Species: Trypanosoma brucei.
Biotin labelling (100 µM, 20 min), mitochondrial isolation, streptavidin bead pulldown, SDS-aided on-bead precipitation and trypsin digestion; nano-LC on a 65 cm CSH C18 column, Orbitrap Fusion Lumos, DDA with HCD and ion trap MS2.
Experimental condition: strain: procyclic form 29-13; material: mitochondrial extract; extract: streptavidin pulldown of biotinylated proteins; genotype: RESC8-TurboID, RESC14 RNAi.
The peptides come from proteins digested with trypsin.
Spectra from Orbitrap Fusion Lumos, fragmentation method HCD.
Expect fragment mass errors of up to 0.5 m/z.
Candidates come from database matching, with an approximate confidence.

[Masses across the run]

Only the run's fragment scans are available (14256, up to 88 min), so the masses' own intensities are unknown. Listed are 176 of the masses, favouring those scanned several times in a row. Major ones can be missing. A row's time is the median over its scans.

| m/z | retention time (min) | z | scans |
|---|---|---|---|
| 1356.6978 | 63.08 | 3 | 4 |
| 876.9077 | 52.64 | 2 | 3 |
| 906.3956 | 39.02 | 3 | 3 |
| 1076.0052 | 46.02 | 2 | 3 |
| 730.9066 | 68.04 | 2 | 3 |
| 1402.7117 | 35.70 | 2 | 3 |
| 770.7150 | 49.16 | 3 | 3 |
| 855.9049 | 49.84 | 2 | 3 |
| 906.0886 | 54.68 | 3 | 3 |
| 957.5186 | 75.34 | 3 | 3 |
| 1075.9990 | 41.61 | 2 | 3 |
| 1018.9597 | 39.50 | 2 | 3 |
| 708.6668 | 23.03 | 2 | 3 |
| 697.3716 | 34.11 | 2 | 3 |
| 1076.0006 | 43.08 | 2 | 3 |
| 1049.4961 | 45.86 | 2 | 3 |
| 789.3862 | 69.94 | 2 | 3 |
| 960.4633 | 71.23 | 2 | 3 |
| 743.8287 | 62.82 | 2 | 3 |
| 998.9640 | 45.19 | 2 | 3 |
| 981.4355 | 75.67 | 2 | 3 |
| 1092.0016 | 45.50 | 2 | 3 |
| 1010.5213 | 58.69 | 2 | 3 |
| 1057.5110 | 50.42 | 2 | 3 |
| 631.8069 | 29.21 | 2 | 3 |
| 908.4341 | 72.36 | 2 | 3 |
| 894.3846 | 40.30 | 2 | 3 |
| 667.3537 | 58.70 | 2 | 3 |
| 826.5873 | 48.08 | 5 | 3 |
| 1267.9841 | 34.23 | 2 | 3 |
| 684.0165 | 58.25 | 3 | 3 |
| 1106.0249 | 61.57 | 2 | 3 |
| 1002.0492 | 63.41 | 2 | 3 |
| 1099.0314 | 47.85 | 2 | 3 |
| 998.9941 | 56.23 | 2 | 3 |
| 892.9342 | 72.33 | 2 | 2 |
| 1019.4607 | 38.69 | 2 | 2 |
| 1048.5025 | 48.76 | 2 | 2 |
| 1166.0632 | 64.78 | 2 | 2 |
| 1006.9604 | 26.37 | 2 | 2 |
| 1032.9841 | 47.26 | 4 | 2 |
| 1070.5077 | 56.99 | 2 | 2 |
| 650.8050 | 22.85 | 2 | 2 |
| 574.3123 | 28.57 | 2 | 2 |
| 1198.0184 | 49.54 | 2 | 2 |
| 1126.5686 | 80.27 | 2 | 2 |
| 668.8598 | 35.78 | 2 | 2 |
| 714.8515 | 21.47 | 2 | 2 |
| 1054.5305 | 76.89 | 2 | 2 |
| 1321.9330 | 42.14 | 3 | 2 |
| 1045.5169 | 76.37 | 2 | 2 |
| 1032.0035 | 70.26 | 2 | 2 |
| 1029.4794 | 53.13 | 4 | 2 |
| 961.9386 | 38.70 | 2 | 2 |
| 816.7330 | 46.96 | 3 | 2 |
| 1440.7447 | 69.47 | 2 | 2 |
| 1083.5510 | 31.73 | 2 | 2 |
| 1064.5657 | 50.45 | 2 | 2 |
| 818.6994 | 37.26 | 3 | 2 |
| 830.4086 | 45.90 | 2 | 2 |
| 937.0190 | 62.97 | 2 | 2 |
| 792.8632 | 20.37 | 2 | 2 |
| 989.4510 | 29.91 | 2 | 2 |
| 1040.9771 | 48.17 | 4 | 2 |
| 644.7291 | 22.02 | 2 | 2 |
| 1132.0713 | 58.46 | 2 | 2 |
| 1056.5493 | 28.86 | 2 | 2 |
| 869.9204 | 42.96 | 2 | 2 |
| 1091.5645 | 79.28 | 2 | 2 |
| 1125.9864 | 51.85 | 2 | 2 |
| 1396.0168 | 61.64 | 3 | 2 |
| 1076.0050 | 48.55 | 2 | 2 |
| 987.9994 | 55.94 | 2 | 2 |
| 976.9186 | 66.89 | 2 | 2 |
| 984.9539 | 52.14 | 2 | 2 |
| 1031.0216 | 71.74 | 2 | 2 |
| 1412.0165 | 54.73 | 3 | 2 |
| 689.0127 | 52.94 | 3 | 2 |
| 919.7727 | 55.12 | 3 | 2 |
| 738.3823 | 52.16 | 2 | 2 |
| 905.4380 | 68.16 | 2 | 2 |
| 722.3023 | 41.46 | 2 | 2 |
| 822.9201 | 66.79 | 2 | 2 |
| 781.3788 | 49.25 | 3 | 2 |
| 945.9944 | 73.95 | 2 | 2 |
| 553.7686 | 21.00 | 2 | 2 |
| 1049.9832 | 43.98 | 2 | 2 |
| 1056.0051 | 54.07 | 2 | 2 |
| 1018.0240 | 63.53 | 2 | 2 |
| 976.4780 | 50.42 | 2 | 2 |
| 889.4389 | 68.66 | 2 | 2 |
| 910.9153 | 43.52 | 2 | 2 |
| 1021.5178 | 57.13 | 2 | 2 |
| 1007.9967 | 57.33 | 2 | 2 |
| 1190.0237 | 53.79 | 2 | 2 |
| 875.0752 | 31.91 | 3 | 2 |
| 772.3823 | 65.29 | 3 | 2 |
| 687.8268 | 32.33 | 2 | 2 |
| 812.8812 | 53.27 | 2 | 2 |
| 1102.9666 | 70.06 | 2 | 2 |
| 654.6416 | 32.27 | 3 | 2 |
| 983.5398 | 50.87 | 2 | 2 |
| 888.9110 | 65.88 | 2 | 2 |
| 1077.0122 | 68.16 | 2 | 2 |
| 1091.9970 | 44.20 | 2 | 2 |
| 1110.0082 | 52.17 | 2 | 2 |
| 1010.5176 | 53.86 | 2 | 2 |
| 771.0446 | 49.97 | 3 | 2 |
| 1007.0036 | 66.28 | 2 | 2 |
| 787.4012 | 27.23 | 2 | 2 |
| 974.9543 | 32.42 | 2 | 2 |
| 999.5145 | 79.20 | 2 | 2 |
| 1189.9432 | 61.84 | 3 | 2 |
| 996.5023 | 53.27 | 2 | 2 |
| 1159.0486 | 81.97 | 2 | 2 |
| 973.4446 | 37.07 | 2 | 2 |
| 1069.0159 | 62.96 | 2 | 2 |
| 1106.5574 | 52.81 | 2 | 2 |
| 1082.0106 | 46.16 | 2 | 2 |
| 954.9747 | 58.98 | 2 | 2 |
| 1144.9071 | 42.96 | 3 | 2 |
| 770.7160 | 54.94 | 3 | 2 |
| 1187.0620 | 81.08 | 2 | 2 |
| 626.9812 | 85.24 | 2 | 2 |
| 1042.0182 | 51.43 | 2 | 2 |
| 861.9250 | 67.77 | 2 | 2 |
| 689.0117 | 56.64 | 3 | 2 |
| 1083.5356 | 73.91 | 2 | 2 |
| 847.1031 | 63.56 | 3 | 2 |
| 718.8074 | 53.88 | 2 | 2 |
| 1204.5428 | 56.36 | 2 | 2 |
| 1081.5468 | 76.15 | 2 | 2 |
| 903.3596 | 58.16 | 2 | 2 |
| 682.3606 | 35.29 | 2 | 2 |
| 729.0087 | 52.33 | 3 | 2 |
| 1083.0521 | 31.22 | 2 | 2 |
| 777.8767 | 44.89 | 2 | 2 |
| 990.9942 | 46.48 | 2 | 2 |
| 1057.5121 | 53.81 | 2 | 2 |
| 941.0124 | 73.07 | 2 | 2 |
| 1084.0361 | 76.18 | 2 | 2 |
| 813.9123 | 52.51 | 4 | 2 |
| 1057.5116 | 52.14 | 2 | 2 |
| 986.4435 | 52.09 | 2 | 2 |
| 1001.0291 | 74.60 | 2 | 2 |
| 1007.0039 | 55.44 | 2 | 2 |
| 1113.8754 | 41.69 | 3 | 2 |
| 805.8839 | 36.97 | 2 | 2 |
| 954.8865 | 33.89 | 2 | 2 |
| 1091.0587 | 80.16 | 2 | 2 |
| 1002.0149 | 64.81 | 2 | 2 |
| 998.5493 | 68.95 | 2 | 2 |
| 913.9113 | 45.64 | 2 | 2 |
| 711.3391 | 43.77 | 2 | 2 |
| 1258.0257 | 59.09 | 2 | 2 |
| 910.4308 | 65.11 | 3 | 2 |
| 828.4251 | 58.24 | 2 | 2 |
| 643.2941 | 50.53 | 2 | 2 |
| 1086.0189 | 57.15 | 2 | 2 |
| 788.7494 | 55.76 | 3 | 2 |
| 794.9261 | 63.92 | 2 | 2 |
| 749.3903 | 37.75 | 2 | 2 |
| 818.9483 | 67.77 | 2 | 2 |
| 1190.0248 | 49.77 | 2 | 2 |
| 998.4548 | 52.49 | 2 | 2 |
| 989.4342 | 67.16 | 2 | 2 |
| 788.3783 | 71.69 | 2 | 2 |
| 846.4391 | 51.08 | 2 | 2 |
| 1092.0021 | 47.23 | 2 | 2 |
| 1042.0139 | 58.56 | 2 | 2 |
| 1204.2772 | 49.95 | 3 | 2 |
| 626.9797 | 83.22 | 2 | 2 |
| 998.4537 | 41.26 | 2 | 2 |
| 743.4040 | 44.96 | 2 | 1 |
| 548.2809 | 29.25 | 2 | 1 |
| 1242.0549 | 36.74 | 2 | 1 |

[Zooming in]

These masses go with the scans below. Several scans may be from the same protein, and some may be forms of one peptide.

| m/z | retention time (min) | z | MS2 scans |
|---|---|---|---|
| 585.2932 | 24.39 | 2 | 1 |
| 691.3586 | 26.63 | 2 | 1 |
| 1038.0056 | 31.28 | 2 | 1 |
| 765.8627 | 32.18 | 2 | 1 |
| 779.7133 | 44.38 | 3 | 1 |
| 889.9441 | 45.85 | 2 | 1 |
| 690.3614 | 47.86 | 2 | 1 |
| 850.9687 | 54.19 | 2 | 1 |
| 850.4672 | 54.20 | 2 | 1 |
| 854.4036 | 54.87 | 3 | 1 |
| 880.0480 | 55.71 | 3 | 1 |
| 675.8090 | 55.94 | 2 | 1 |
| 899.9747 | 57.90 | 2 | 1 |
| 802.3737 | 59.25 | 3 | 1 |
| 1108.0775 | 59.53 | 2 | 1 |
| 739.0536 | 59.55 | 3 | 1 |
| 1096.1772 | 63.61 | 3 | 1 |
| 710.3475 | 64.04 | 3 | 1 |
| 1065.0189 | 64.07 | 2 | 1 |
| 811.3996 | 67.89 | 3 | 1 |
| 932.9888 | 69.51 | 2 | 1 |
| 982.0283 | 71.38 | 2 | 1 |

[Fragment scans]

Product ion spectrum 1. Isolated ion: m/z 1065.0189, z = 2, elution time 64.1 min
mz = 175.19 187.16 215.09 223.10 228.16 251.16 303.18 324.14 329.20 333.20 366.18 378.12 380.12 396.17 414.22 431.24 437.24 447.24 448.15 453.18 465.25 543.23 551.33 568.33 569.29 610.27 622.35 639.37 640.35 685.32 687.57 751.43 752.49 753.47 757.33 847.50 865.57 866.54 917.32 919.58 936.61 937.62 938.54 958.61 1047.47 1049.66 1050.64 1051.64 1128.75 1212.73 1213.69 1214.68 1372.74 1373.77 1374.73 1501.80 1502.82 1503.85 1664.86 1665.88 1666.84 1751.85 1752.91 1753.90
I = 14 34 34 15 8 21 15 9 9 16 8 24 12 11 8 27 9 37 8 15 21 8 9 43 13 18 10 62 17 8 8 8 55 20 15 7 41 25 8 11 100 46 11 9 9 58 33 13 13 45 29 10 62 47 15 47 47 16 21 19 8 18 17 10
Peptide candidates:
#1 DVYSYEC[Carbamidomethyl]YIALLAHQQR (confident, 99%)
Source protein: PROP1-like PPR domain-containing protein (TB927.1.2990, Q4GYS4)
Ions assigned:
- 175.19: y1
- 187.16: a2
- 215.09: b2
- 303.18: y2
- 378.12: b3
- 414.22: y3-NH3
- 431.24: y3
- 437.24: a4
- 447.24: b4-H2O
- 448.15: b4-H2O iso1
- 465.25: b4
- 551.33: y4-NH3
- 568.33: y4
- 569.29: y4 iso1
- 610.27: b5-H2O
- 622.35: y5-NH3
- 639.37: y5
- 640.35: y5 iso1
- 751.43: y12 2+
- 752.49: y6
- 753.47: y6 iso1
- 757.33: b6
- 847.50: y7-H2O
- 865.57: y7
- 866.54: y7 iso1
- 917.32: b7
- 919.58: y8-NH3
- 936.61: y8
- 937.62: y8 iso1
- 1049.66: y9
- 1050.64: y9 iso1
- 1212.73: y10
- 1213.69: y10 iso1
- 1372.74: y11
- 1373.77: y11 iso1
- 1501.80: y12
- 1502.82: y12 iso1
- 1664.86: y13
- 1665.88: y13 iso1
- 1751.85: y14
- 1752.91: y14 iso1

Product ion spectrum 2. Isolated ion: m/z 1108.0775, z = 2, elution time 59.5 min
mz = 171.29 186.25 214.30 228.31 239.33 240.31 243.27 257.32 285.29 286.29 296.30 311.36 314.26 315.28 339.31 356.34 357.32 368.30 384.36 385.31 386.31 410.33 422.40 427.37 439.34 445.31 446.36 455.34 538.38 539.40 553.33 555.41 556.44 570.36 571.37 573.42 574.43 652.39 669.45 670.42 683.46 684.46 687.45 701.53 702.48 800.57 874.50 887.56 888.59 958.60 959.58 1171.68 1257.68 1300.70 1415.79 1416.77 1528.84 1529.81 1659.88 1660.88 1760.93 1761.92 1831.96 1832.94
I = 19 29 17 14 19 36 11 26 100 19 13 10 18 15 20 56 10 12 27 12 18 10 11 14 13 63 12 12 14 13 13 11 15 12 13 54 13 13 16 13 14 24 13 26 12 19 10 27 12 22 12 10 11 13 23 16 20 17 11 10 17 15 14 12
Peptide candidates:
#1 VANVATMLDENVASVQKPSEI (confident, 99%)
Source protein: Electon transport protein SCO1/SCO2, putative (Tb09.160.1140, Q38FS2)
Ions assigned:
- 171.29: b2
- 243.27: y2-H2O
- 257.32: a3
- 285.29: b3
- 356.34: a4
- 384.36: b4
- 427.37: a5
- 445.31: y4
- 446.36: y4 iso1
- 455.34: b5
- 538.38: b6-H2O
- 555.41: y5-H2O
- 556.44: b6
- 573.42: y5
- 574.43: y5 iso1
- 669.45: b7-H2O
- 683.46: y6-H2O
- 684.46: y6-NH3
- 687.45: b7
- 701.53: y6
- 702.48: y6 iso1
- 800.57: y7 or b8
- 887.56: y8
- 888.59: y8 iso1
- 958.60: y9
- 959.58: y9 iso1
- 1171.68: y11
- 1257.68: b12
- 1300.70: y12
- 1415.79: y13 or b14
- 1528.84: y14
- 1529.81: y14 iso1
- 1659.88: y15
- 1660.88: y15 iso1
- 1760.93: y16
- 1761.92: y16 iso1
- 1831.96: y17
- 1832.94: y17 iso1

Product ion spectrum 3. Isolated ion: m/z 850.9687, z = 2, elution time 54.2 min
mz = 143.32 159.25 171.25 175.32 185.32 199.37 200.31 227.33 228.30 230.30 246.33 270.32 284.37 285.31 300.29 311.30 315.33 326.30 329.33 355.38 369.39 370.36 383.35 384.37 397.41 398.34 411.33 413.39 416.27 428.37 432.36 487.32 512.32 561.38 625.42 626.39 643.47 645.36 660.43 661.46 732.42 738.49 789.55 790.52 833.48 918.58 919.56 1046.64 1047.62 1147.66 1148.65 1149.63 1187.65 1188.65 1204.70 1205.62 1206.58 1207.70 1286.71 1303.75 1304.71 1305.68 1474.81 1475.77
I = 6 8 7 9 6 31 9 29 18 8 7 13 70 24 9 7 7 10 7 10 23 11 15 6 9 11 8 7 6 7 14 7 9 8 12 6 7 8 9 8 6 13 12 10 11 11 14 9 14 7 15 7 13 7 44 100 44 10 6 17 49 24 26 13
Peptide candidates:
#1 ILGLVGTQEEVESVAR at M+1 (likely, 65%)
#2 ILGLVGTQ[Deamidated]EEVESVAR (unlikely, 25%)
Source protein: Electon transport protein SCO1/SCO2, putative (Tb09.160.1140, Q38FS2)
Ions assigned for the leading candidate:
- 175.32: y1
- 199.37: a2
- 227.33: b2
- 246.33: y2
- 284.37: b3
- 369.39: a4
- 397.41: b4
- 432.36: y4
- 561.38: y5
- 660.43: y6
- 789.55: y7
- 918.58: y8
- 1046.64: y9
- 1147.66: y10
- 1187.65: y11-NH3
- 1188.65: y11-NH3 iso1
- 1204.70: y11
- 1286.71: y12-NH3
- 1303.75: y12

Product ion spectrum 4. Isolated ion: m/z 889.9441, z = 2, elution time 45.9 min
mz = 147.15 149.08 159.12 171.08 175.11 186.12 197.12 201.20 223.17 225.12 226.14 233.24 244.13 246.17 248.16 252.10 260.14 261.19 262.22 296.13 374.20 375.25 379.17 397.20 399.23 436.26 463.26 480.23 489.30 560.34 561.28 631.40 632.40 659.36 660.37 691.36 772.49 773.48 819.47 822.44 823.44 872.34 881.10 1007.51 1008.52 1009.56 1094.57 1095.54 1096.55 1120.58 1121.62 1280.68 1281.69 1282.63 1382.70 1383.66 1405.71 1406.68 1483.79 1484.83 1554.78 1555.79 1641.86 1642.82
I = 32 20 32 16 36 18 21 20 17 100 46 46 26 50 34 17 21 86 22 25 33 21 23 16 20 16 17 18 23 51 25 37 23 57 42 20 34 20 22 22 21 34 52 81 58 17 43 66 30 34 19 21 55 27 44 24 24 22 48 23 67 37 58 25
Peptide candidates:
#1 IFFNHLSTGASDDLNK (confident, 99%)
Source protein: ATP-dependent zinc metallopeptidase, putative (Tb04.1D20.320, Q57Y25)
Ions assigned:
- 147.15: y1
- 233.24: a2
- 244.13: y2-NH3 or b2-NH3
- 261.19: y2 or b2
- 374.20: y3
- 489.30: y4
- 631.40: a5
- 659.36: b5
- 691.36: y6
- 772.49: b6
- 773.48: b6 iso1
- 819.47: y8
- 881.10: p-H2O 2+
- 1007.51: y10
- 1008.52: y10 iso1
- 1120.58: y11
- 1121.62: y11 iso1
- 1405.71: b13
- 1406.68: b13 iso1

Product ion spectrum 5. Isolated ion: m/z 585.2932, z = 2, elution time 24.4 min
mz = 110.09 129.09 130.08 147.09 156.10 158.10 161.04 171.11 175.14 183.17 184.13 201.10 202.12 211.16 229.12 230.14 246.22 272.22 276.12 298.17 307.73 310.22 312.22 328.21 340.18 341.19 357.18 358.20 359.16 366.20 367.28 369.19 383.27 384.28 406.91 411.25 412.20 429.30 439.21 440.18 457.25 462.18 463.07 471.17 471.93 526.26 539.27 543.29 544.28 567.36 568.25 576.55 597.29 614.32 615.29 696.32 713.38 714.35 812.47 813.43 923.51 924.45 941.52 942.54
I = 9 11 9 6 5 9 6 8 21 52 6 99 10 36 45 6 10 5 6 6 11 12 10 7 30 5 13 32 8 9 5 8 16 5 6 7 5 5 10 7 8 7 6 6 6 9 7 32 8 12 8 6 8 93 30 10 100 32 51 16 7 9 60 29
Peptide candidates:
#1 EVEVVAC[Carbamidomethyl]HAR (confident, 99%)
Source protein: Uncharacterized protein (Tb09.211.0950, Q38E61)
Ions assigned:
- 110.09: immonium H
- 158.10: y1-NH3
- 175.14: y1
- 201.10: a2
- 211.16: b2-H2O
- 229.12: b2
- 246.22: y2
- 307.73: y5 2+
- 340.18: b3-H2O
- 357.18: y6 2+
- 358.20: b3
- 359.16: b3 iso1
- 366.20: y3-NH3
- 383.27: y3
- 384.28: y3 iso1
- 406.91: y7 2+
- 429.30: a4
- 439.21: b4-H2O
- 457.25: b4
- 526.26: y4-NH3
- 539.27: b5-NH3
- 543.29: y4
- 544.28: y4 iso1
- 597.29: y5-NH3
- 614.32: y5
- 615.29: y5 iso1
- 696.32: y6-NH3
- 713.38: y6
- 714.35: y6 iso1
- 812.47: y7
- 813.43: y7 iso1
- 923.51: y8-H2O
- 924.45: b8
- 941.52: y8
- 942.54: y8 iso1

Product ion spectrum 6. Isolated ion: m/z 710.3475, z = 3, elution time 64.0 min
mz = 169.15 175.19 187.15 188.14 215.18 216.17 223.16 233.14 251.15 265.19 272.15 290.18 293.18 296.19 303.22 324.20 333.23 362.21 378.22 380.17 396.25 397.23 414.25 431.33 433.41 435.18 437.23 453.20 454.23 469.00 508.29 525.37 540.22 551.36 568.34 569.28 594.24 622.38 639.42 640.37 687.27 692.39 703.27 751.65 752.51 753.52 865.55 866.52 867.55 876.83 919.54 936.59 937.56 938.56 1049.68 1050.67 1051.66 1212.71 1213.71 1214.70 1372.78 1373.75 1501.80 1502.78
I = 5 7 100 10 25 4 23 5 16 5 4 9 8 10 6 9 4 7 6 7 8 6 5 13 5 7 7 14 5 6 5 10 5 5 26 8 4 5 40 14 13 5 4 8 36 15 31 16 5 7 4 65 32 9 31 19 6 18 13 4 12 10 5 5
Same neutral mass as scan 1, in a different charge state and at about the same time. Recurring here: that scan's y6, y7, y8, y9, y10, y11, y12 and y12 2+.
Peptide candidates:
#1 DVYSYEC[Carbamidomethyl]YIALLAHQQR (confident, 99%)
Source protein: PROP1-like PPR domain-containing protein (TB927.1.2990, Q4GYS4)
Ions assigned:
- 175.19: y1
- 187.15: a2
- 215.18: b2
- 303.22: y2
- 378.22: b3
- 414.25: y3-NH3
- 431.33: y3
- 433.41: y7 2+
- 437.23: a4
- 469.00: y8 2+
- 525.37: y9 2+
- 551.36: y4-NH3
- 568.34: y4
- 569.28: y4 iso1
- 622.38: y5-NH3
- 639.42: y5
- 640.37: y5 iso1
- 687.27: y11 2+
- 751.65: y12 2+
- 752.51: y6
- 753.52: y6 iso1
- 865.55: y7
- 866.52: y7 iso1
- 919.54: y8-NH3
- 936.59: y8
- 937.56: y8 iso1
- 1049.68: y9
- 1050.67: y9 iso1
- 1212.71: y10
- 1213.71: y10 iso1
- 1372.78: y11
- 1373.75: y11 iso1
- 1501.80: y12
- 1502.78: y12 iso1

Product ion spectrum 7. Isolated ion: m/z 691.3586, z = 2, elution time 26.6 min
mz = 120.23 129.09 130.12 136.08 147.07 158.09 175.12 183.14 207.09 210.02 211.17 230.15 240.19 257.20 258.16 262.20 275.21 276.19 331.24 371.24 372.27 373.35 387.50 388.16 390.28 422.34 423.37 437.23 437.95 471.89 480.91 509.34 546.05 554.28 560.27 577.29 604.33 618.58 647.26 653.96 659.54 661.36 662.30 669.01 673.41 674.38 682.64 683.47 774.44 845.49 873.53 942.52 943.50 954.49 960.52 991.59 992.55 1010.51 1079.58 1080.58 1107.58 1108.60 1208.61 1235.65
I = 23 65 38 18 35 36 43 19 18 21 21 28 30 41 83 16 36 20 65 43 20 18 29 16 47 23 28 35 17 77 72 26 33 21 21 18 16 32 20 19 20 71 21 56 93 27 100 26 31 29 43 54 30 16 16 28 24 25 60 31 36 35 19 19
Peptide candidates:
#1 HHRDDIVSFQK (confident, 98%)
Source protein: Mitochondrial SSU ribosomal protein (Tb11.02.0130, Q386Q7)
Ions assigned:
- 120.23: immonium F
- 129.09: y1-H2O
- 147.07: y1
- 257.20: b2-H2O or y2-H2O
- 275.21: y2 or b2
- 331.24: b5 2+
- 422.34: y3
- 437.23: b7 2+
- 480.91: b8 2+
- 509.34: y4
- 554.28: y9 2+ or b9 2+
- 618.58: b10 2+
- 661.36: b5
- 662.30: b5 iso1
- 682.64: p-H2O 2+
- 774.44: b6
- 845.49: a7
- 873.53: b7
- 942.52: b8-H2O
- 943.50: b8-H2O iso1
- 960.52: b8
- 1107.58: y9
- 1235.65: b10

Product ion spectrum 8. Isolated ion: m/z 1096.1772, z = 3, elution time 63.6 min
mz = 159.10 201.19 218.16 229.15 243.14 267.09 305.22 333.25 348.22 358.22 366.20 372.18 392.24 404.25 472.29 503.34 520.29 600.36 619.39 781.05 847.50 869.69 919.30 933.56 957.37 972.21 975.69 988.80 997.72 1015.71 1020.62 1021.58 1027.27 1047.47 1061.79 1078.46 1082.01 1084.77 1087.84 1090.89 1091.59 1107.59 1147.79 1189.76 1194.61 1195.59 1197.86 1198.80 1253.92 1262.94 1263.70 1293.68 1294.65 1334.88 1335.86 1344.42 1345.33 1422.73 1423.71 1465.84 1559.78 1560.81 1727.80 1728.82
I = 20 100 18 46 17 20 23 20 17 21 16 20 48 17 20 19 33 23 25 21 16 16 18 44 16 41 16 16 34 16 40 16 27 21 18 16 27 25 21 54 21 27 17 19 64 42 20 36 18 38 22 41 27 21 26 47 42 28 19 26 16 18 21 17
Peptide candidates: none found

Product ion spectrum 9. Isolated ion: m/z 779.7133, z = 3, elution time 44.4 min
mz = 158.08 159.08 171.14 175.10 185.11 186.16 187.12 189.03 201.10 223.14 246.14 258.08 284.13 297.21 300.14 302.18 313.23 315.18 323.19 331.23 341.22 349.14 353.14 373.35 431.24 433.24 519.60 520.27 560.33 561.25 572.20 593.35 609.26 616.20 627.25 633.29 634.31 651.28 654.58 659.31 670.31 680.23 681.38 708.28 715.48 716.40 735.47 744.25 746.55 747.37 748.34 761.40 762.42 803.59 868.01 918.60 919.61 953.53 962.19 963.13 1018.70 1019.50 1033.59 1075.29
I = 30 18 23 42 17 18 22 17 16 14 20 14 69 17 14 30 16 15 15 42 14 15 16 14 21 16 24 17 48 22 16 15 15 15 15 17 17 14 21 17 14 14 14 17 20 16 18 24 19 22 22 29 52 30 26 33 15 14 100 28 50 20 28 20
Peptide candidates:
#1 STILSTELNAGPDYEHYDRR (confident, 99%)
Source protein: Uncharacterized protein (Tb09.211.0950, Q38E61)
Ions assigned:
- 158.08: y1-NH3
- 171.14: b2-H2O
- 175.10: y1
- 189.03: b2
- 284.13: b3-H2O
- 302.18: b3
- 313.23: y2-H2O
- 331.23: y2
- 609.26: y4
- 654.58: y10 2+
- 803.59: y13 2+
- 868.01: y14 2+
- 918.60: y15 2+
- 962.19: y16 2+
- 1018.70: y17 2+
- 1075.29: y18 2+

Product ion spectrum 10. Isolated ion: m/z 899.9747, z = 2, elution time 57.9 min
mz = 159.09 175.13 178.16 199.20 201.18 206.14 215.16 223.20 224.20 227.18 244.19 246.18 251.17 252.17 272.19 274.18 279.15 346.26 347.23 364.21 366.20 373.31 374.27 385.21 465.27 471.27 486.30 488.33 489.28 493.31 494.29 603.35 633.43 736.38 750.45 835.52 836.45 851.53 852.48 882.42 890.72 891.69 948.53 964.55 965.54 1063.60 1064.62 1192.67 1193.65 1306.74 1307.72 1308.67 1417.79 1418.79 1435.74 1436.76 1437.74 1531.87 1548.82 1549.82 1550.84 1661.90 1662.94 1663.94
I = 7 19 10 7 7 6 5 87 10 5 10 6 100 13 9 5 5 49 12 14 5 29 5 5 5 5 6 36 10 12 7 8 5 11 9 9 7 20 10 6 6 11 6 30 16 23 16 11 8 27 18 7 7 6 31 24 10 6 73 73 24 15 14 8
Peptide candidates:
#1 HLLENEVLTFDDVVR (confident, 99%)
Source protein: ATP-dependent zinc metallopeptidase, putative (Tb04.1D20.320, Q57Y25)
Ions assigned:
- 175.13: y1
- 223.20: a2
- 251.17: b2
- 274.18: y2
- 346.26: b3-H2O
- 364.21: b3
- 373.31: y3
- 374.27: y3 iso1
- 465.27: a4
- 471.27: y4-NH3
- 488.33: y4
- 489.28: y4 iso1
- 493.31: b4
- 603.35: y5
- 736.38: b6
- 750.45: y6
- 835.52: b7
- 851.53: y7
- 852.48: y7 iso1
- 948.53: b8
- 964.55: y8
- 965.54: y8 iso1
- 1063.60: y9
- 1064.62: y9 iso1
- 1192.67: y10
- 1193.65: y10 iso1
- 1306.74: y11
- 1307.72: y11 iso1
- 1417.79: y12-H2O
- 1435.74: y12
- 1436.76: y12 iso1
- 1531.87: y13-NH3
- 1548.82: y13
- 1549.82: y13 iso1
- 1661.90: y14
- 1662.94: y14 iso1

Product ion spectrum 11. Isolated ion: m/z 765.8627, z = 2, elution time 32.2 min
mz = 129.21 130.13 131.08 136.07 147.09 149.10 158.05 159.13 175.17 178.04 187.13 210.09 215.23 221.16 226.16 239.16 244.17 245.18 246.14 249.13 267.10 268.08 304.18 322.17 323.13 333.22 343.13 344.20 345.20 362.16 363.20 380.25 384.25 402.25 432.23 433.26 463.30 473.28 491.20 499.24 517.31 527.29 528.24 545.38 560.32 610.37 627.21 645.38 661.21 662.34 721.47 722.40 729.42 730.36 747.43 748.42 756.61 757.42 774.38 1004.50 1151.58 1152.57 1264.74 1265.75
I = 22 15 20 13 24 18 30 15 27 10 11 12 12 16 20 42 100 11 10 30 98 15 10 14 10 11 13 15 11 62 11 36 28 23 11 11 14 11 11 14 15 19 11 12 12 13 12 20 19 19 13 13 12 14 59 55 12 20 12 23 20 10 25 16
Peptide candidates:
#1 HELFTEEGADGTPK (confident, 99%)
Source protein: PROP1-like PPR domain-containing protein (TB927.1.2990, Q4GYS4)
Ions assigned:
- 129.21: y1-H2O
- 147.09: y1
- 226.16: y2-H2O
- 239.16: a2
- 244.17: y2
- 249.13: b2-H2O
- 267.10: b2
- 362.16: b3-H2O
- 363.20: b3-H2O iso1
- 380.25: b3
- 384.25: y4-H2O
- 402.25: y4
- 499.24: a4 or y5-H2O
- 517.31: y5
- 527.29: b4
- 610.37: b5-H2O
- 645.38: y7
- 729.42: a6
- 757.42: b6
- 774.38: y8
- 1004.50: y10
- 1151.58: y11
- 1152.57: y11 iso1
- 1264.74: y12
- 1265.75: y12 iso1

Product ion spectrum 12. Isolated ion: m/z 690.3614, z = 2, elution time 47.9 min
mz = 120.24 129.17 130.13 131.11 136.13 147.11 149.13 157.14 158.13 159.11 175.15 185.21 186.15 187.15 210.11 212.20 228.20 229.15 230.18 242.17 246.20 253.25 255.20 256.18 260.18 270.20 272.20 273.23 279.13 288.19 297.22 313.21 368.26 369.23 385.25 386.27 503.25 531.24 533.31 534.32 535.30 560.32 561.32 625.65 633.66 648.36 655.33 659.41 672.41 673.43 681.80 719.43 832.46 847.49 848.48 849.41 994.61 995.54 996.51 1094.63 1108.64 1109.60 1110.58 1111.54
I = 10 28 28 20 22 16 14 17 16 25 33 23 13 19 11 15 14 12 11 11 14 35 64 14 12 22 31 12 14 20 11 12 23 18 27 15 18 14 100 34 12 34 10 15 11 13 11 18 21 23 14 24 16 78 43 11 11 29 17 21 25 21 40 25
Peptide candidates:
#1 IRDYLADFNPR (confident, 99%)
Source protein: Electon transport protein SCO1/SCO2, putative (Tb09.160.1140, Q38FS2)
Ions assigned:
- 120.24: immonium F
- 136.13: immonium Y
- 157.14: y1-H2O
- 175.15: y1
- 242.17: a2
- 253.25: b2-NH3
- 255.20: y2-NH3
- 270.20: b2
- 272.20: y2
- 368.26: b3-NH3 or y3-H2O
- 385.25: b3
- 386.27: y3
- 531.24: b4-NH3
- 533.31: y4
- 534.32: y4 iso1
- 648.36: y5
- 719.43: y6
- 832.46: y7
- 847.49: b7
- 848.48: b7 iso1
- 994.61: b8
- 995.54: y8
- 996.51: y8 iso1
- 1108.64: b9
- 1109.60: b9 iso1
- 1110.58: y9
- 1111.54: y9 iso1

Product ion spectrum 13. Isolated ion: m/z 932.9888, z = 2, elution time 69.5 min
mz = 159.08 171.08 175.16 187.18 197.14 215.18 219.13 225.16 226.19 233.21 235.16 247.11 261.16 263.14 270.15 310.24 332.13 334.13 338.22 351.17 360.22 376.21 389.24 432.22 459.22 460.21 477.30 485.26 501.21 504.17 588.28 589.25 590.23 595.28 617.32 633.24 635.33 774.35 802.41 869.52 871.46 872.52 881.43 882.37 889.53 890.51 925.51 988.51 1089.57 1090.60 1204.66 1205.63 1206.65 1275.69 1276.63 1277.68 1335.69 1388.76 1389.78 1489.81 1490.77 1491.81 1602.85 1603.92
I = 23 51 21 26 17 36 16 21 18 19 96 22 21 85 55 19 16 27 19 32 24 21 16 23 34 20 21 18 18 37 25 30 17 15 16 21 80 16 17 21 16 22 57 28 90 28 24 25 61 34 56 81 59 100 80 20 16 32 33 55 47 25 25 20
Peptide candidates:
#1 YVITLADTVSTLSYYR (confident, 99%)
Source protein: DNA-directed DNA polymerase (Tb11.02.0770, Q386I5)
Ions assigned:
- 175.16: y1
- 235.16: a2
- 263.14: b2
- 338.22: y2
- 376.21: b3
- 459.22: b4-H2O
- 477.30: b4
- 501.21: y3
- 588.28: y4
- 802.41: y6
- 871.46: y7-H2O
- 872.52: y7-NH3
- 889.53: y7
- 890.51: y7 iso1
- 988.51: y8
- 1089.57: y9
- 1090.60: y9 iso1
- 1204.66: y10
- 1275.69: y11
- 1276.63: y11 iso1
- 1388.76: y12
- 1389.78: y12 iso1
- 1489.81: y13
- 1490.77: y13 iso1
- 1602.85: y14
- 1603.92: y14 iso1

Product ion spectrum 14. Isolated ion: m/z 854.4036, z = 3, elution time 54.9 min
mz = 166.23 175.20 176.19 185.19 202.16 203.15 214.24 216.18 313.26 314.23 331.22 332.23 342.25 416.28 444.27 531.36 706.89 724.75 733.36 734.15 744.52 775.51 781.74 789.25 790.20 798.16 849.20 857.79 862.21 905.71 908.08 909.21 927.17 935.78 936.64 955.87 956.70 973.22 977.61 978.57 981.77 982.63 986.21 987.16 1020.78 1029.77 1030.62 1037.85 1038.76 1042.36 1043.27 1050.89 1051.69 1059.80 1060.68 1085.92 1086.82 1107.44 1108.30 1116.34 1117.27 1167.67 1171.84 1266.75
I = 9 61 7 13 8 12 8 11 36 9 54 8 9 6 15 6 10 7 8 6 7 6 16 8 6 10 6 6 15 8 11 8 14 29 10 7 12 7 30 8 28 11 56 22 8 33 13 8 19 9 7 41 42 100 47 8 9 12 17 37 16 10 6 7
Peptide candidates:
#1 DSQIFTFQEYVEREEEAERR (confident, 99%)
Source protein: Electon transport protein SCO1/SCO2, putative (Tb09.160.1140, Q38FS2)
Ions assigned:
- 166.23: y2 2+ or b3 2+
- 175.20: y1
- 185.19: b2-H2O
- 203.15: b2
- 313.26: y2-H2O
- 331.22: b3 or y2
- 416.28: a4
- 444.27: b4
- 531.36: y4
- 706.89: y16 3+
- 733.36: y11 2+
- 798.16: y12 2+
- 862.21: y13 2+
- 935.78: y14 2+
- 986.21: y15 2+
- 1051.69: b17 2+
- 1059.80: y16 2+
- 1116.34: y17 2+ or b18 2+

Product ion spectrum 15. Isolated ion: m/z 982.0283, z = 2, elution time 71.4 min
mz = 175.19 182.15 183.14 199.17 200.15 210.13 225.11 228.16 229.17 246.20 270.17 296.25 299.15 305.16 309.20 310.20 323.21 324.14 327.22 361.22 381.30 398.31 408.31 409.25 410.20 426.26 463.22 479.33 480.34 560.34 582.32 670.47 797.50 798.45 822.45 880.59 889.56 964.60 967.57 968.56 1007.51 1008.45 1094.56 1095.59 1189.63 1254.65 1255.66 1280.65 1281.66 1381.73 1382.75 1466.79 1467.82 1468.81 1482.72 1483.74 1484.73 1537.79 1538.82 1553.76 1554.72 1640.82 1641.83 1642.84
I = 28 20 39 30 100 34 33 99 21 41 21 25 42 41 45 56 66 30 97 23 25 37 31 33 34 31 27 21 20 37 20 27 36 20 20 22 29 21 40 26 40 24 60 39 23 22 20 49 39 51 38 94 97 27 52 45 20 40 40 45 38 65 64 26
Peptide candidates:
#1 QVVVAPDTWGIC[Carbamidomethyl]YLTLK (confident, 99%)
Source protein: DNA-directed DNA polymerase (Tb11.02.0770, Q386I5)
Ions assigned:
- 200.15: a2
- 210.13: b2-H2O
- 228.16: b2
- 299.15: a3
- 309.20: b3-H2O
- 310.20: b3-NH3
- 327.22: b3
- 361.22: y3
- 398.31: a4
- 408.31: b4-H2O
- 409.25: b4-NH3
- 426.26: b4
- 479.33: b5-H2O
- 797.50: y6
- 798.45: y6 iso1
- 967.57: y8
- 968.56: y8 iso1
- 1254.65: y10
- 1255.66: y10 iso1
- 1466.79: y12
- 1467.82: y12 iso1
- 1537.79: y13
- 1538.82: y13 iso1

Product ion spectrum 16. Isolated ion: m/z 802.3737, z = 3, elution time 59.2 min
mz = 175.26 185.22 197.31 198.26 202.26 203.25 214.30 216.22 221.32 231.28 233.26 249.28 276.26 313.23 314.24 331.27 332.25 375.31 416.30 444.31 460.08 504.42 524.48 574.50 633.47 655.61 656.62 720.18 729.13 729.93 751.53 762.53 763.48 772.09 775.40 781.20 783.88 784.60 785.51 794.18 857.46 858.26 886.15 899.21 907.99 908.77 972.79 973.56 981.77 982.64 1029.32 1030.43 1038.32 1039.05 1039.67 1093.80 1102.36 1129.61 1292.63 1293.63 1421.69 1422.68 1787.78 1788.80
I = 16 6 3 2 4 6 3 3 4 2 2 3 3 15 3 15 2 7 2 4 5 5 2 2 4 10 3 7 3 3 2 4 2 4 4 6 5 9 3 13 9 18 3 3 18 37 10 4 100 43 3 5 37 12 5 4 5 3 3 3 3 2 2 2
Compared with scan 14, the neutral mass is about 156.09 Da lighter. Shared peaks include that scan's b2, b4 and y1. Moved by the same mass, divided by the ion's charge: that scan's y4 to 375.31 (y3 here), y11 2+ to 655.61 (y10 2+ here), y12 2+ to 720.18 (y11 2+ here), y13 2+ to 783.88 (y12 2+ here), y14 2+ to 857.46 (y13 2+ here).
Peptide candidates:
#1 DSQIFTFQEYVEREEEAER (confident, 99%)
Source protein: Electon transport protein SCO1/SCO2, putative (Tb09.160.1140, Q38FS2)
Ions assigned:
- 175.26: y1
- 185.22: b2-H2O
- 203.25: b2
- 313.23: b3-H2O
- 331.27: b3
- 375.31: y3
- 416.30: a4
- 444.31: b4
- 460.08: y7 2+
- 504.42: y4
- 524.48: y8 2+
- 633.47: y5
- 655.61: y10 2+
- 720.18: y11 2+
- 762.53: y6
- 763.48: y6 iso1
- 783.88: y12 2+
- 857.46: y13 2+
- 899.21: y14-H2O 2+
- 907.99: y14 2+
- 972.79: y15-H2O 2+
- 981.77: y15 2+
- 1038.32: y16 2+
- 1102.36: y17 2+
- 1129.61: y9-NH3

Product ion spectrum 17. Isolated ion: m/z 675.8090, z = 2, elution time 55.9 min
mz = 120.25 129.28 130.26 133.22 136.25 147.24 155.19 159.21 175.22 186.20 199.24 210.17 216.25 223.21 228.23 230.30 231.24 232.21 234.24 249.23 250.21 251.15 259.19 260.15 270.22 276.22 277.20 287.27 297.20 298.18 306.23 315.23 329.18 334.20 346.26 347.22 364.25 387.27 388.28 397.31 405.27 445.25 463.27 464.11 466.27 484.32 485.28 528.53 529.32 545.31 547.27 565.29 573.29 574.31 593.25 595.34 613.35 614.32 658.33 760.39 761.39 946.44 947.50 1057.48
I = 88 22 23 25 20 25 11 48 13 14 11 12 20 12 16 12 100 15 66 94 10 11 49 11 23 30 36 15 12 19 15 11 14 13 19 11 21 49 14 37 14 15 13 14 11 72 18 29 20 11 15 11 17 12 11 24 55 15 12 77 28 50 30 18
Peptide candidates:
#1 EFQWFESYSK (confident, 99%)
Source protein: Electon transport protein SCO1/SCO2, putative (Tb09.160.1140, Q38FS2)
Ions assigned:
- 120.25: immonium F
- 136.25: immonium Y
- 147.24: y1
- 159.21: immonium W
- 216.25: y2-H2O
- 234.24: y2
- 249.23: a2
- 259.19: b2-H2O
- 277.20: b2
- 387.27: b3-H2O
- 397.31: y3
- 405.27: b3
- 466.27: y4-H2O
- 484.32: y4
- 485.28: y4 iso1
- 573.29: b4-H2O
- 595.34: y5-H2O
- 613.35: y5
- 614.32: y5 iso1
- 760.39: y6
- 761.39: y6 iso1
- 946.44: y7
- 947.50: y7 iso1

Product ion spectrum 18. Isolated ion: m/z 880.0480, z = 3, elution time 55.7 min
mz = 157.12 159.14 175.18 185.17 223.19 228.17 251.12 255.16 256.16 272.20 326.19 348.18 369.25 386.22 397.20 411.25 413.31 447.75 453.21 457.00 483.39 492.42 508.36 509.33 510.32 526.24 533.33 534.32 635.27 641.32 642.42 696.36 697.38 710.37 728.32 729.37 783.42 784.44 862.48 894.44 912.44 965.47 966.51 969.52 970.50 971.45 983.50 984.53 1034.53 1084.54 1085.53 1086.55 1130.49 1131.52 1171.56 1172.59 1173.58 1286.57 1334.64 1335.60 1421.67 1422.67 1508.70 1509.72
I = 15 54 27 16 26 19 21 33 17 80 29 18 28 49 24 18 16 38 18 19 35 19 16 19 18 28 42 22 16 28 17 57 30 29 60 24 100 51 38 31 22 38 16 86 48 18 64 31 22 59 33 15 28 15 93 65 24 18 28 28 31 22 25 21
Peptide candidates:
#1 STHAEDSPSAFSSYSDWSYFNPR (confident, 99%)
Source protein: Mitochondrial SSU ribosomal protein (Tb11.02.0130, Q386Q7)
Ions assigned:
- 157.12: y1-H2O
- 159.14: immonium W
- 175.18: y1
- 272.20: y2
- 326.19: b3
- 369.25: y3-NH3 or a4
- 386.22: y3
- 397.20: b4
- 413.31: b8 2+
- 457.00: b9 2+
- 492.42: b10 2+
- 526.24: b5
- 533.33: y4
- 641.32: b6
- 696.36: y5
- 697.38: y5 iso1
- 710.37: b7-H2O
- 728.32: b7
- 729.37: b7 iso1
- 783.42: y6
- 784.44: y6 iso1
- 894.44: b9-H2O
- 912.44: b9
- 965.47: b10-H2O
- 966.51: b10-H2O iso1
- 969.52: y7
- 970.50: y7 iso1
- 983.50: b10
- 984.53: b10 iso1
- 1084.54: y8
- 1085.53: y8 iso1
- 1130.49: b11
- 1131.52: b11 iso1
- 1171.56: y9
- 1172.59: y9 iso1
- 1286.57: b13-H2O
- 1334.64: y10
- 1335.60: y10 iso1
- 1421.67: y11
- 1422.67: y11 iso1
- 1508.70: y12
- 1509.72: y12 iso1

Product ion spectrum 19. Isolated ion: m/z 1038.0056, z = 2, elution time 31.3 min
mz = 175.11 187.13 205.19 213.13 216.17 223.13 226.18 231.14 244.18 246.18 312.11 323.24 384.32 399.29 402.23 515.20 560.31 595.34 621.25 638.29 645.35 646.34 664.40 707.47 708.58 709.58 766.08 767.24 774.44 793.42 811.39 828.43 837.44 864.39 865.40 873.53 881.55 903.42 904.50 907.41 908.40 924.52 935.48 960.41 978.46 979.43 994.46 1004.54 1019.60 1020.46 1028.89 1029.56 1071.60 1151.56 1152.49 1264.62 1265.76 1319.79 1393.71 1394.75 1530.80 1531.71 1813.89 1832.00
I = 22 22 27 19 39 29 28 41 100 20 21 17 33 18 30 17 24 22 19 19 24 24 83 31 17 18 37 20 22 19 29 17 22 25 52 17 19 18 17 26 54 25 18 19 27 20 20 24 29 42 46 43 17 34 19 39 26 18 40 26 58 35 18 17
Compared with scan 11, this peptide measures about 544.29 Da heavier. Shared peaks include scan 11's y2, y4, y7, y8, y10, y11 and y12. Shifted by that mass: scan 11's b2 to 811.39 (b7 here), b3 to 924.52 (b8 here), b4 to 1071.60 (b9 here).
Peptide candidates:
#1 ETVSKHELFTEEGADGTPK (confident, 99%)
Source protein: PROP1-like PPR domain-containing protein (TB927.1.2990, Q4GYS4)
Ions assigned:
- 213.13: b2-H2O
- 226.18: y2-H2O
- 231.14: b2
- 244.18: y2
- 312.11: b3-H2O
- 399.29: b4-H2O
- 402.23: y4
- 645.35: y7
- 664.40: b6-H2O
- 766.08: y14 2+
- 774.44: y8
- 793.42: b7-H2O
- 811.39: b7
- 837.44: b15 2+
- 873.53: y16 2+
- 903.42: y9
- 907.41: b8-NH3
- 924.52: b8
- 1004.54: y10
- 1028.89: p-H2O 2+
- 1071.60: b9
- 1151.56: y11
- 1152.49: y11 iso1
- 1264.62: y12
- 1265.76: y12 iso1
- 1393.71: y13
- 1394.75: y13 iso1
- 1530.80: y14
- 1531.71: y14 iso1
- 1813.89: b17-H2O
- 1832.00: b17

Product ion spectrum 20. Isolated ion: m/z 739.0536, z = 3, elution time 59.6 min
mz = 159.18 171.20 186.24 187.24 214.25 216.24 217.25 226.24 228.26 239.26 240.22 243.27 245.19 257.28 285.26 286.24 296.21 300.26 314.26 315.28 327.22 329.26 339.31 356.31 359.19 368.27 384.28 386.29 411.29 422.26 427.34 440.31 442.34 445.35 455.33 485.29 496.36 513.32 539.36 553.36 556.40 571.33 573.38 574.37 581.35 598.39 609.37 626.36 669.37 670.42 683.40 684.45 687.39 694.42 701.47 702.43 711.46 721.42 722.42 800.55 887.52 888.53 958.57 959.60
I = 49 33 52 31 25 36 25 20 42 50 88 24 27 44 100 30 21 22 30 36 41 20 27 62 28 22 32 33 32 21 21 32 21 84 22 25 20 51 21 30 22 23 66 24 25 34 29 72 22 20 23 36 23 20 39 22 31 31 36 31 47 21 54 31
The same neutral mass as scan 2, in a different charge state and at about the same time. Shared peaks include scan 2's b5, b6, b7, y4, y5, y6, y8 and y9.
Peptide candidates:
#1 VANVATMLDENVASVQKPSEI (confident, 99%)
Source protein: Electon transport protein SCO1/SCO2, putative (Tb09.160.1140, Q38FS2)
Ions assigned:
- 171.20: b2
- 243.27: y2-H2O
- 257.28: a3
- 285.26: b3
- 384.28: b4
- 427.34: a5 or y4-H2O
- 445.35: y4
- 455.33: b5
- 539.36: b6-NH3
- 556.40: b6
- 573.38: y5
- 574.37: y5 iso1
- 669.37: b7-H2O
- 683.40: y6-H2O
- 687.39: b7
- 701.47: y6
- 702.43: y6 iso1
- 800.55: y7
- 887.52: y8
- 888.53: y8 iso1
- 958.57: y9
- 959.60: y9 iso1

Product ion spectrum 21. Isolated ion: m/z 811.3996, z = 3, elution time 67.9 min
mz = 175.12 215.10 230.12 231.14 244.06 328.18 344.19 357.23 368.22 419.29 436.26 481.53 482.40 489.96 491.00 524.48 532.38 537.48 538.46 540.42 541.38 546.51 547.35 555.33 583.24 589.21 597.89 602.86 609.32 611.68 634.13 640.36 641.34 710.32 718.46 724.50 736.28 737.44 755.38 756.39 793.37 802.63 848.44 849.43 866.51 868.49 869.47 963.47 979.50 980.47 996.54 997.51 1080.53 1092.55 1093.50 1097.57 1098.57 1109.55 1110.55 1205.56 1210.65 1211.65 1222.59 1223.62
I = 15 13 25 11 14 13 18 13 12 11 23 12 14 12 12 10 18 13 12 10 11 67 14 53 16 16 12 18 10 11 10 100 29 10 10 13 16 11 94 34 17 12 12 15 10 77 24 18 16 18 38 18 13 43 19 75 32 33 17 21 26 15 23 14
Peptide candidates:
#1 QEQEHTLNELLTQLDGFSSSR (confident, 99%)
Source protein: ATP-dependent zinc metallopeptidase, putative (Tb04.1D20.320, Q57Y25)
Ions assigned:
- 175.12: y1
- 230.12: a2
- 368.22: b3-H2O
- 436.26: y4
- 540.42: y10-H2O 2+
- 555.33: b9 2+
- 583.24: y5
- 602.86: b10-H2O 2+
- 640.36: y6
- 641.34: y6 iso1
- 755.38: y7
- 756.39: y7 iso1
- 848.44: b7-H2O
- 849.43: b7-NH3
- 866.51: b7
- 868.49: y8
- 869.47: y8 iso1
- 963.47: b8-NH3
- 979.50: y9-NH3
- 980.47: b8
- 996.54: y9
- 997.51: y9 iso1
- 1080.53: y10-NH3
- 1092.55: b9-NH3
- 1093.50: b9-NH3 iso1
- 1097.57: y10
- 1098.57: y10 iso1
- 1109.55: b9
- 1110.55: b9 iso1
- 1210.65: y11
- 1211.65: y11 iso1
- 1222.59: b10
- 1223.62: b10 iso1

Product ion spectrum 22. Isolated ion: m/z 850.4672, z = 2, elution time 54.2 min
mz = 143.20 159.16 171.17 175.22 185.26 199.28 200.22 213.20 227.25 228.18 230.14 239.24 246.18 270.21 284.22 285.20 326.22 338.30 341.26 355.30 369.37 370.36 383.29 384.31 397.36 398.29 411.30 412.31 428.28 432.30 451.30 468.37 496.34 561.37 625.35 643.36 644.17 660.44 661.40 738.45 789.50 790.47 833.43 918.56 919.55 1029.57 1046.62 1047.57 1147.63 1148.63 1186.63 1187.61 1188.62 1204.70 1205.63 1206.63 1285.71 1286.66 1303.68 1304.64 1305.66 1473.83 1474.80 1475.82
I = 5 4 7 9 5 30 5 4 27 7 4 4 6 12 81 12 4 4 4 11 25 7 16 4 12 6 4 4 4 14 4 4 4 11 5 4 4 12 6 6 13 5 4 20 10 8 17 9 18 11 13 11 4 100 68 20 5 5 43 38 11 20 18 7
Peptide candidates:
#1 ILGLVGTQEEVESVAR (confident, 99%)
Source protein: Electon transport protein SCO1/SCO2, putative (Tb09.160.1140, Q38FS2)
Ions assigned:
- 175.22: y1
- 199.28: a2
- 227.25: b2
- 246.18: y2
- 284.22: b3
- 369.37: a4
- 397.36: b4
- 432.30: y4
- 468.37: a5
- 496.34: b5
- 561.37: y5
- 660.44: y6
- 661.40: y6 iso1
- 789.50: y7
- 790.47: y7 iso1
- 918.56: y8
- 919.55: y8 iso1
- 1029.57: y9-NH3
- 1046.62: y9
- 1047.57: y9 iso1
- 1147.63: y10
- 1148.63: y10 iso1
- 1186.63: y11-H2O
- 1204.70: y11
- 1205.63: y11 iso1
- 1285.71: y12-H2O
- 1303.68: y12
- 1304.64: y12 iso1
- 1473.83: y14
- 1474.80: y14 iso1

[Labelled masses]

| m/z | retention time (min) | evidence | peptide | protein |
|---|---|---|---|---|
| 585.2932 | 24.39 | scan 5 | EVEVVAC[Carbamidomethyl]HAR | Uncharacterized protein (Q38E61) |
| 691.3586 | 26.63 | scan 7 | HHRDDIVSFQK | Mitochondrial SSU ribosomal protein (Q386Q7) |
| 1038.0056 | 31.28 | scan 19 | ETVSKHELFTEEGADGTPK | PROP1-like PPR domain-containing protein (Q4GYS4) |
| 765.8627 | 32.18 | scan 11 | HELFTEEGADGTPK | PROP1-like PPR domain-containing protein (Q4GYS4) |
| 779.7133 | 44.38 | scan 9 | STILSTELNAGPDYEHYDRR | Uncharacterized protein (Q38E61) |
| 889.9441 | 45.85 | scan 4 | IFFNHLSTGASDDLNK | Tb04.1D20.320 |
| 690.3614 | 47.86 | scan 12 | IRDYLADFNPR | Electon transport protein SCO1/SCO2, putative (Q38FS2) |
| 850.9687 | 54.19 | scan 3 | ILGLVGTQEEVESVAR at M+1 (uncertain) | Electon transport protein SCO1/SCO2, putative (Q38FS2) |
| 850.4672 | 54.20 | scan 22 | ILGLVGTQEEVESVAR | Electon transport protein SCO1/SCO2, putative (Q38FS2) |
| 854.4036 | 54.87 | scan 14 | DSQIFTFQEYVEREEEAERR | Electon transport protein SCO1/SCO2, putative (Q38FS2) |
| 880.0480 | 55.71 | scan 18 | STHAEDSPSAFSSYSDWSYFNPR | Mitochondrial SSU ribosomal protein (Q386Q7) |
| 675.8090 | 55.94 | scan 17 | EFQWFESYSK | Electon transport protein SCO1/SCO2, putative (Q38FS2) |
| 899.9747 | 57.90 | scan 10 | HLLENEVLTFDDVVR | Tb04.1D20.320 |
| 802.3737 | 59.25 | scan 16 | DSQIFTFQEYVEREEEAER | Electon transport protein SCO1/SCO2, putative (Q38FS2) |
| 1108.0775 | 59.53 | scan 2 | VANVATMLDENVASVQKPSEI | Electon transport protein SCO1/SCO2, putative (Q38FS2) |
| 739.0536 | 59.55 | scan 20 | VANVATMLDENVASVQKPSEI | Electon transport protein SCO1/SCO2, putative (Q38FS2) |
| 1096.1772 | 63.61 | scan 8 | unassigned | - |
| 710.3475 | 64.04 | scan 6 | DVYSYEC[Carbamidomethyl]YIALLAHQQR | PROP1-like PPR domain-containing protein (Q4GYS4) |
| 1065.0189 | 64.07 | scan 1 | DVYSYEC[Carbamidomethyl]YIALLAHQQR | PROP1-like PPR domain-containing protein (Q4GYS4) |
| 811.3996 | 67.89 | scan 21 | QEQEHTLNELLTQLDGFSSSR | Tb04.1D20.320 |
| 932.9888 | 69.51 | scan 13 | YVITLADTVSTLSYYR | DNA-directed DNA polymerase (Q386I5) |
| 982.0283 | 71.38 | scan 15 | QVVVAPDTWGIC[Carbamidomethyl]YLTLK | DNA-directed DNA polymerase (Q386I5) |

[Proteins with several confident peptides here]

- Scans 1, 6, 11 and 19: 3 peptides of PROP1-like PPR domain-containing protein (TB927.1.2990, Q4GYS4). These scans cover residues 532-548 and 693-711 of its 1024 residues.
- Scans 2, 3, 12, 14, 16, 17, 20 and 22: 6 peptides of Electon transport protein SCO1/SCO2, putative (Tb09.160.1140, Q38FS2). These scans cover residues 34-53, 191-217, 260-269 and 303-323 of its 323 residues.
- Scans 4, 10 and 21: 3 peptides of ATP-dependent zinc metallopeptidase, putative (Tb04.1D20.320, Q57Y25). These scans cover residues 426-446, 760-775 and 847-861 of its 877 residues.
- Scans 5 and 9: 2 peptides of Uncharacterized protein (Tb09.211.0950, Q38E61). These scans cover residues 151-170 and 258-267 of its 966 residues.
- Scans 7 and 18: 2 peptides of Mitochondrial SSU ribosomal protein (Tb11.02.0130, Q386Q7). These scans cover residues 500-510 and 514-536 of its 747 residues.
- Scans 13 and 15: 2 peptides of DNA-directed DNA polymerase (Tb11.02.0770, Q386I5). These scans cover residues 159-175 and 1037-1052 of its 1629 residues.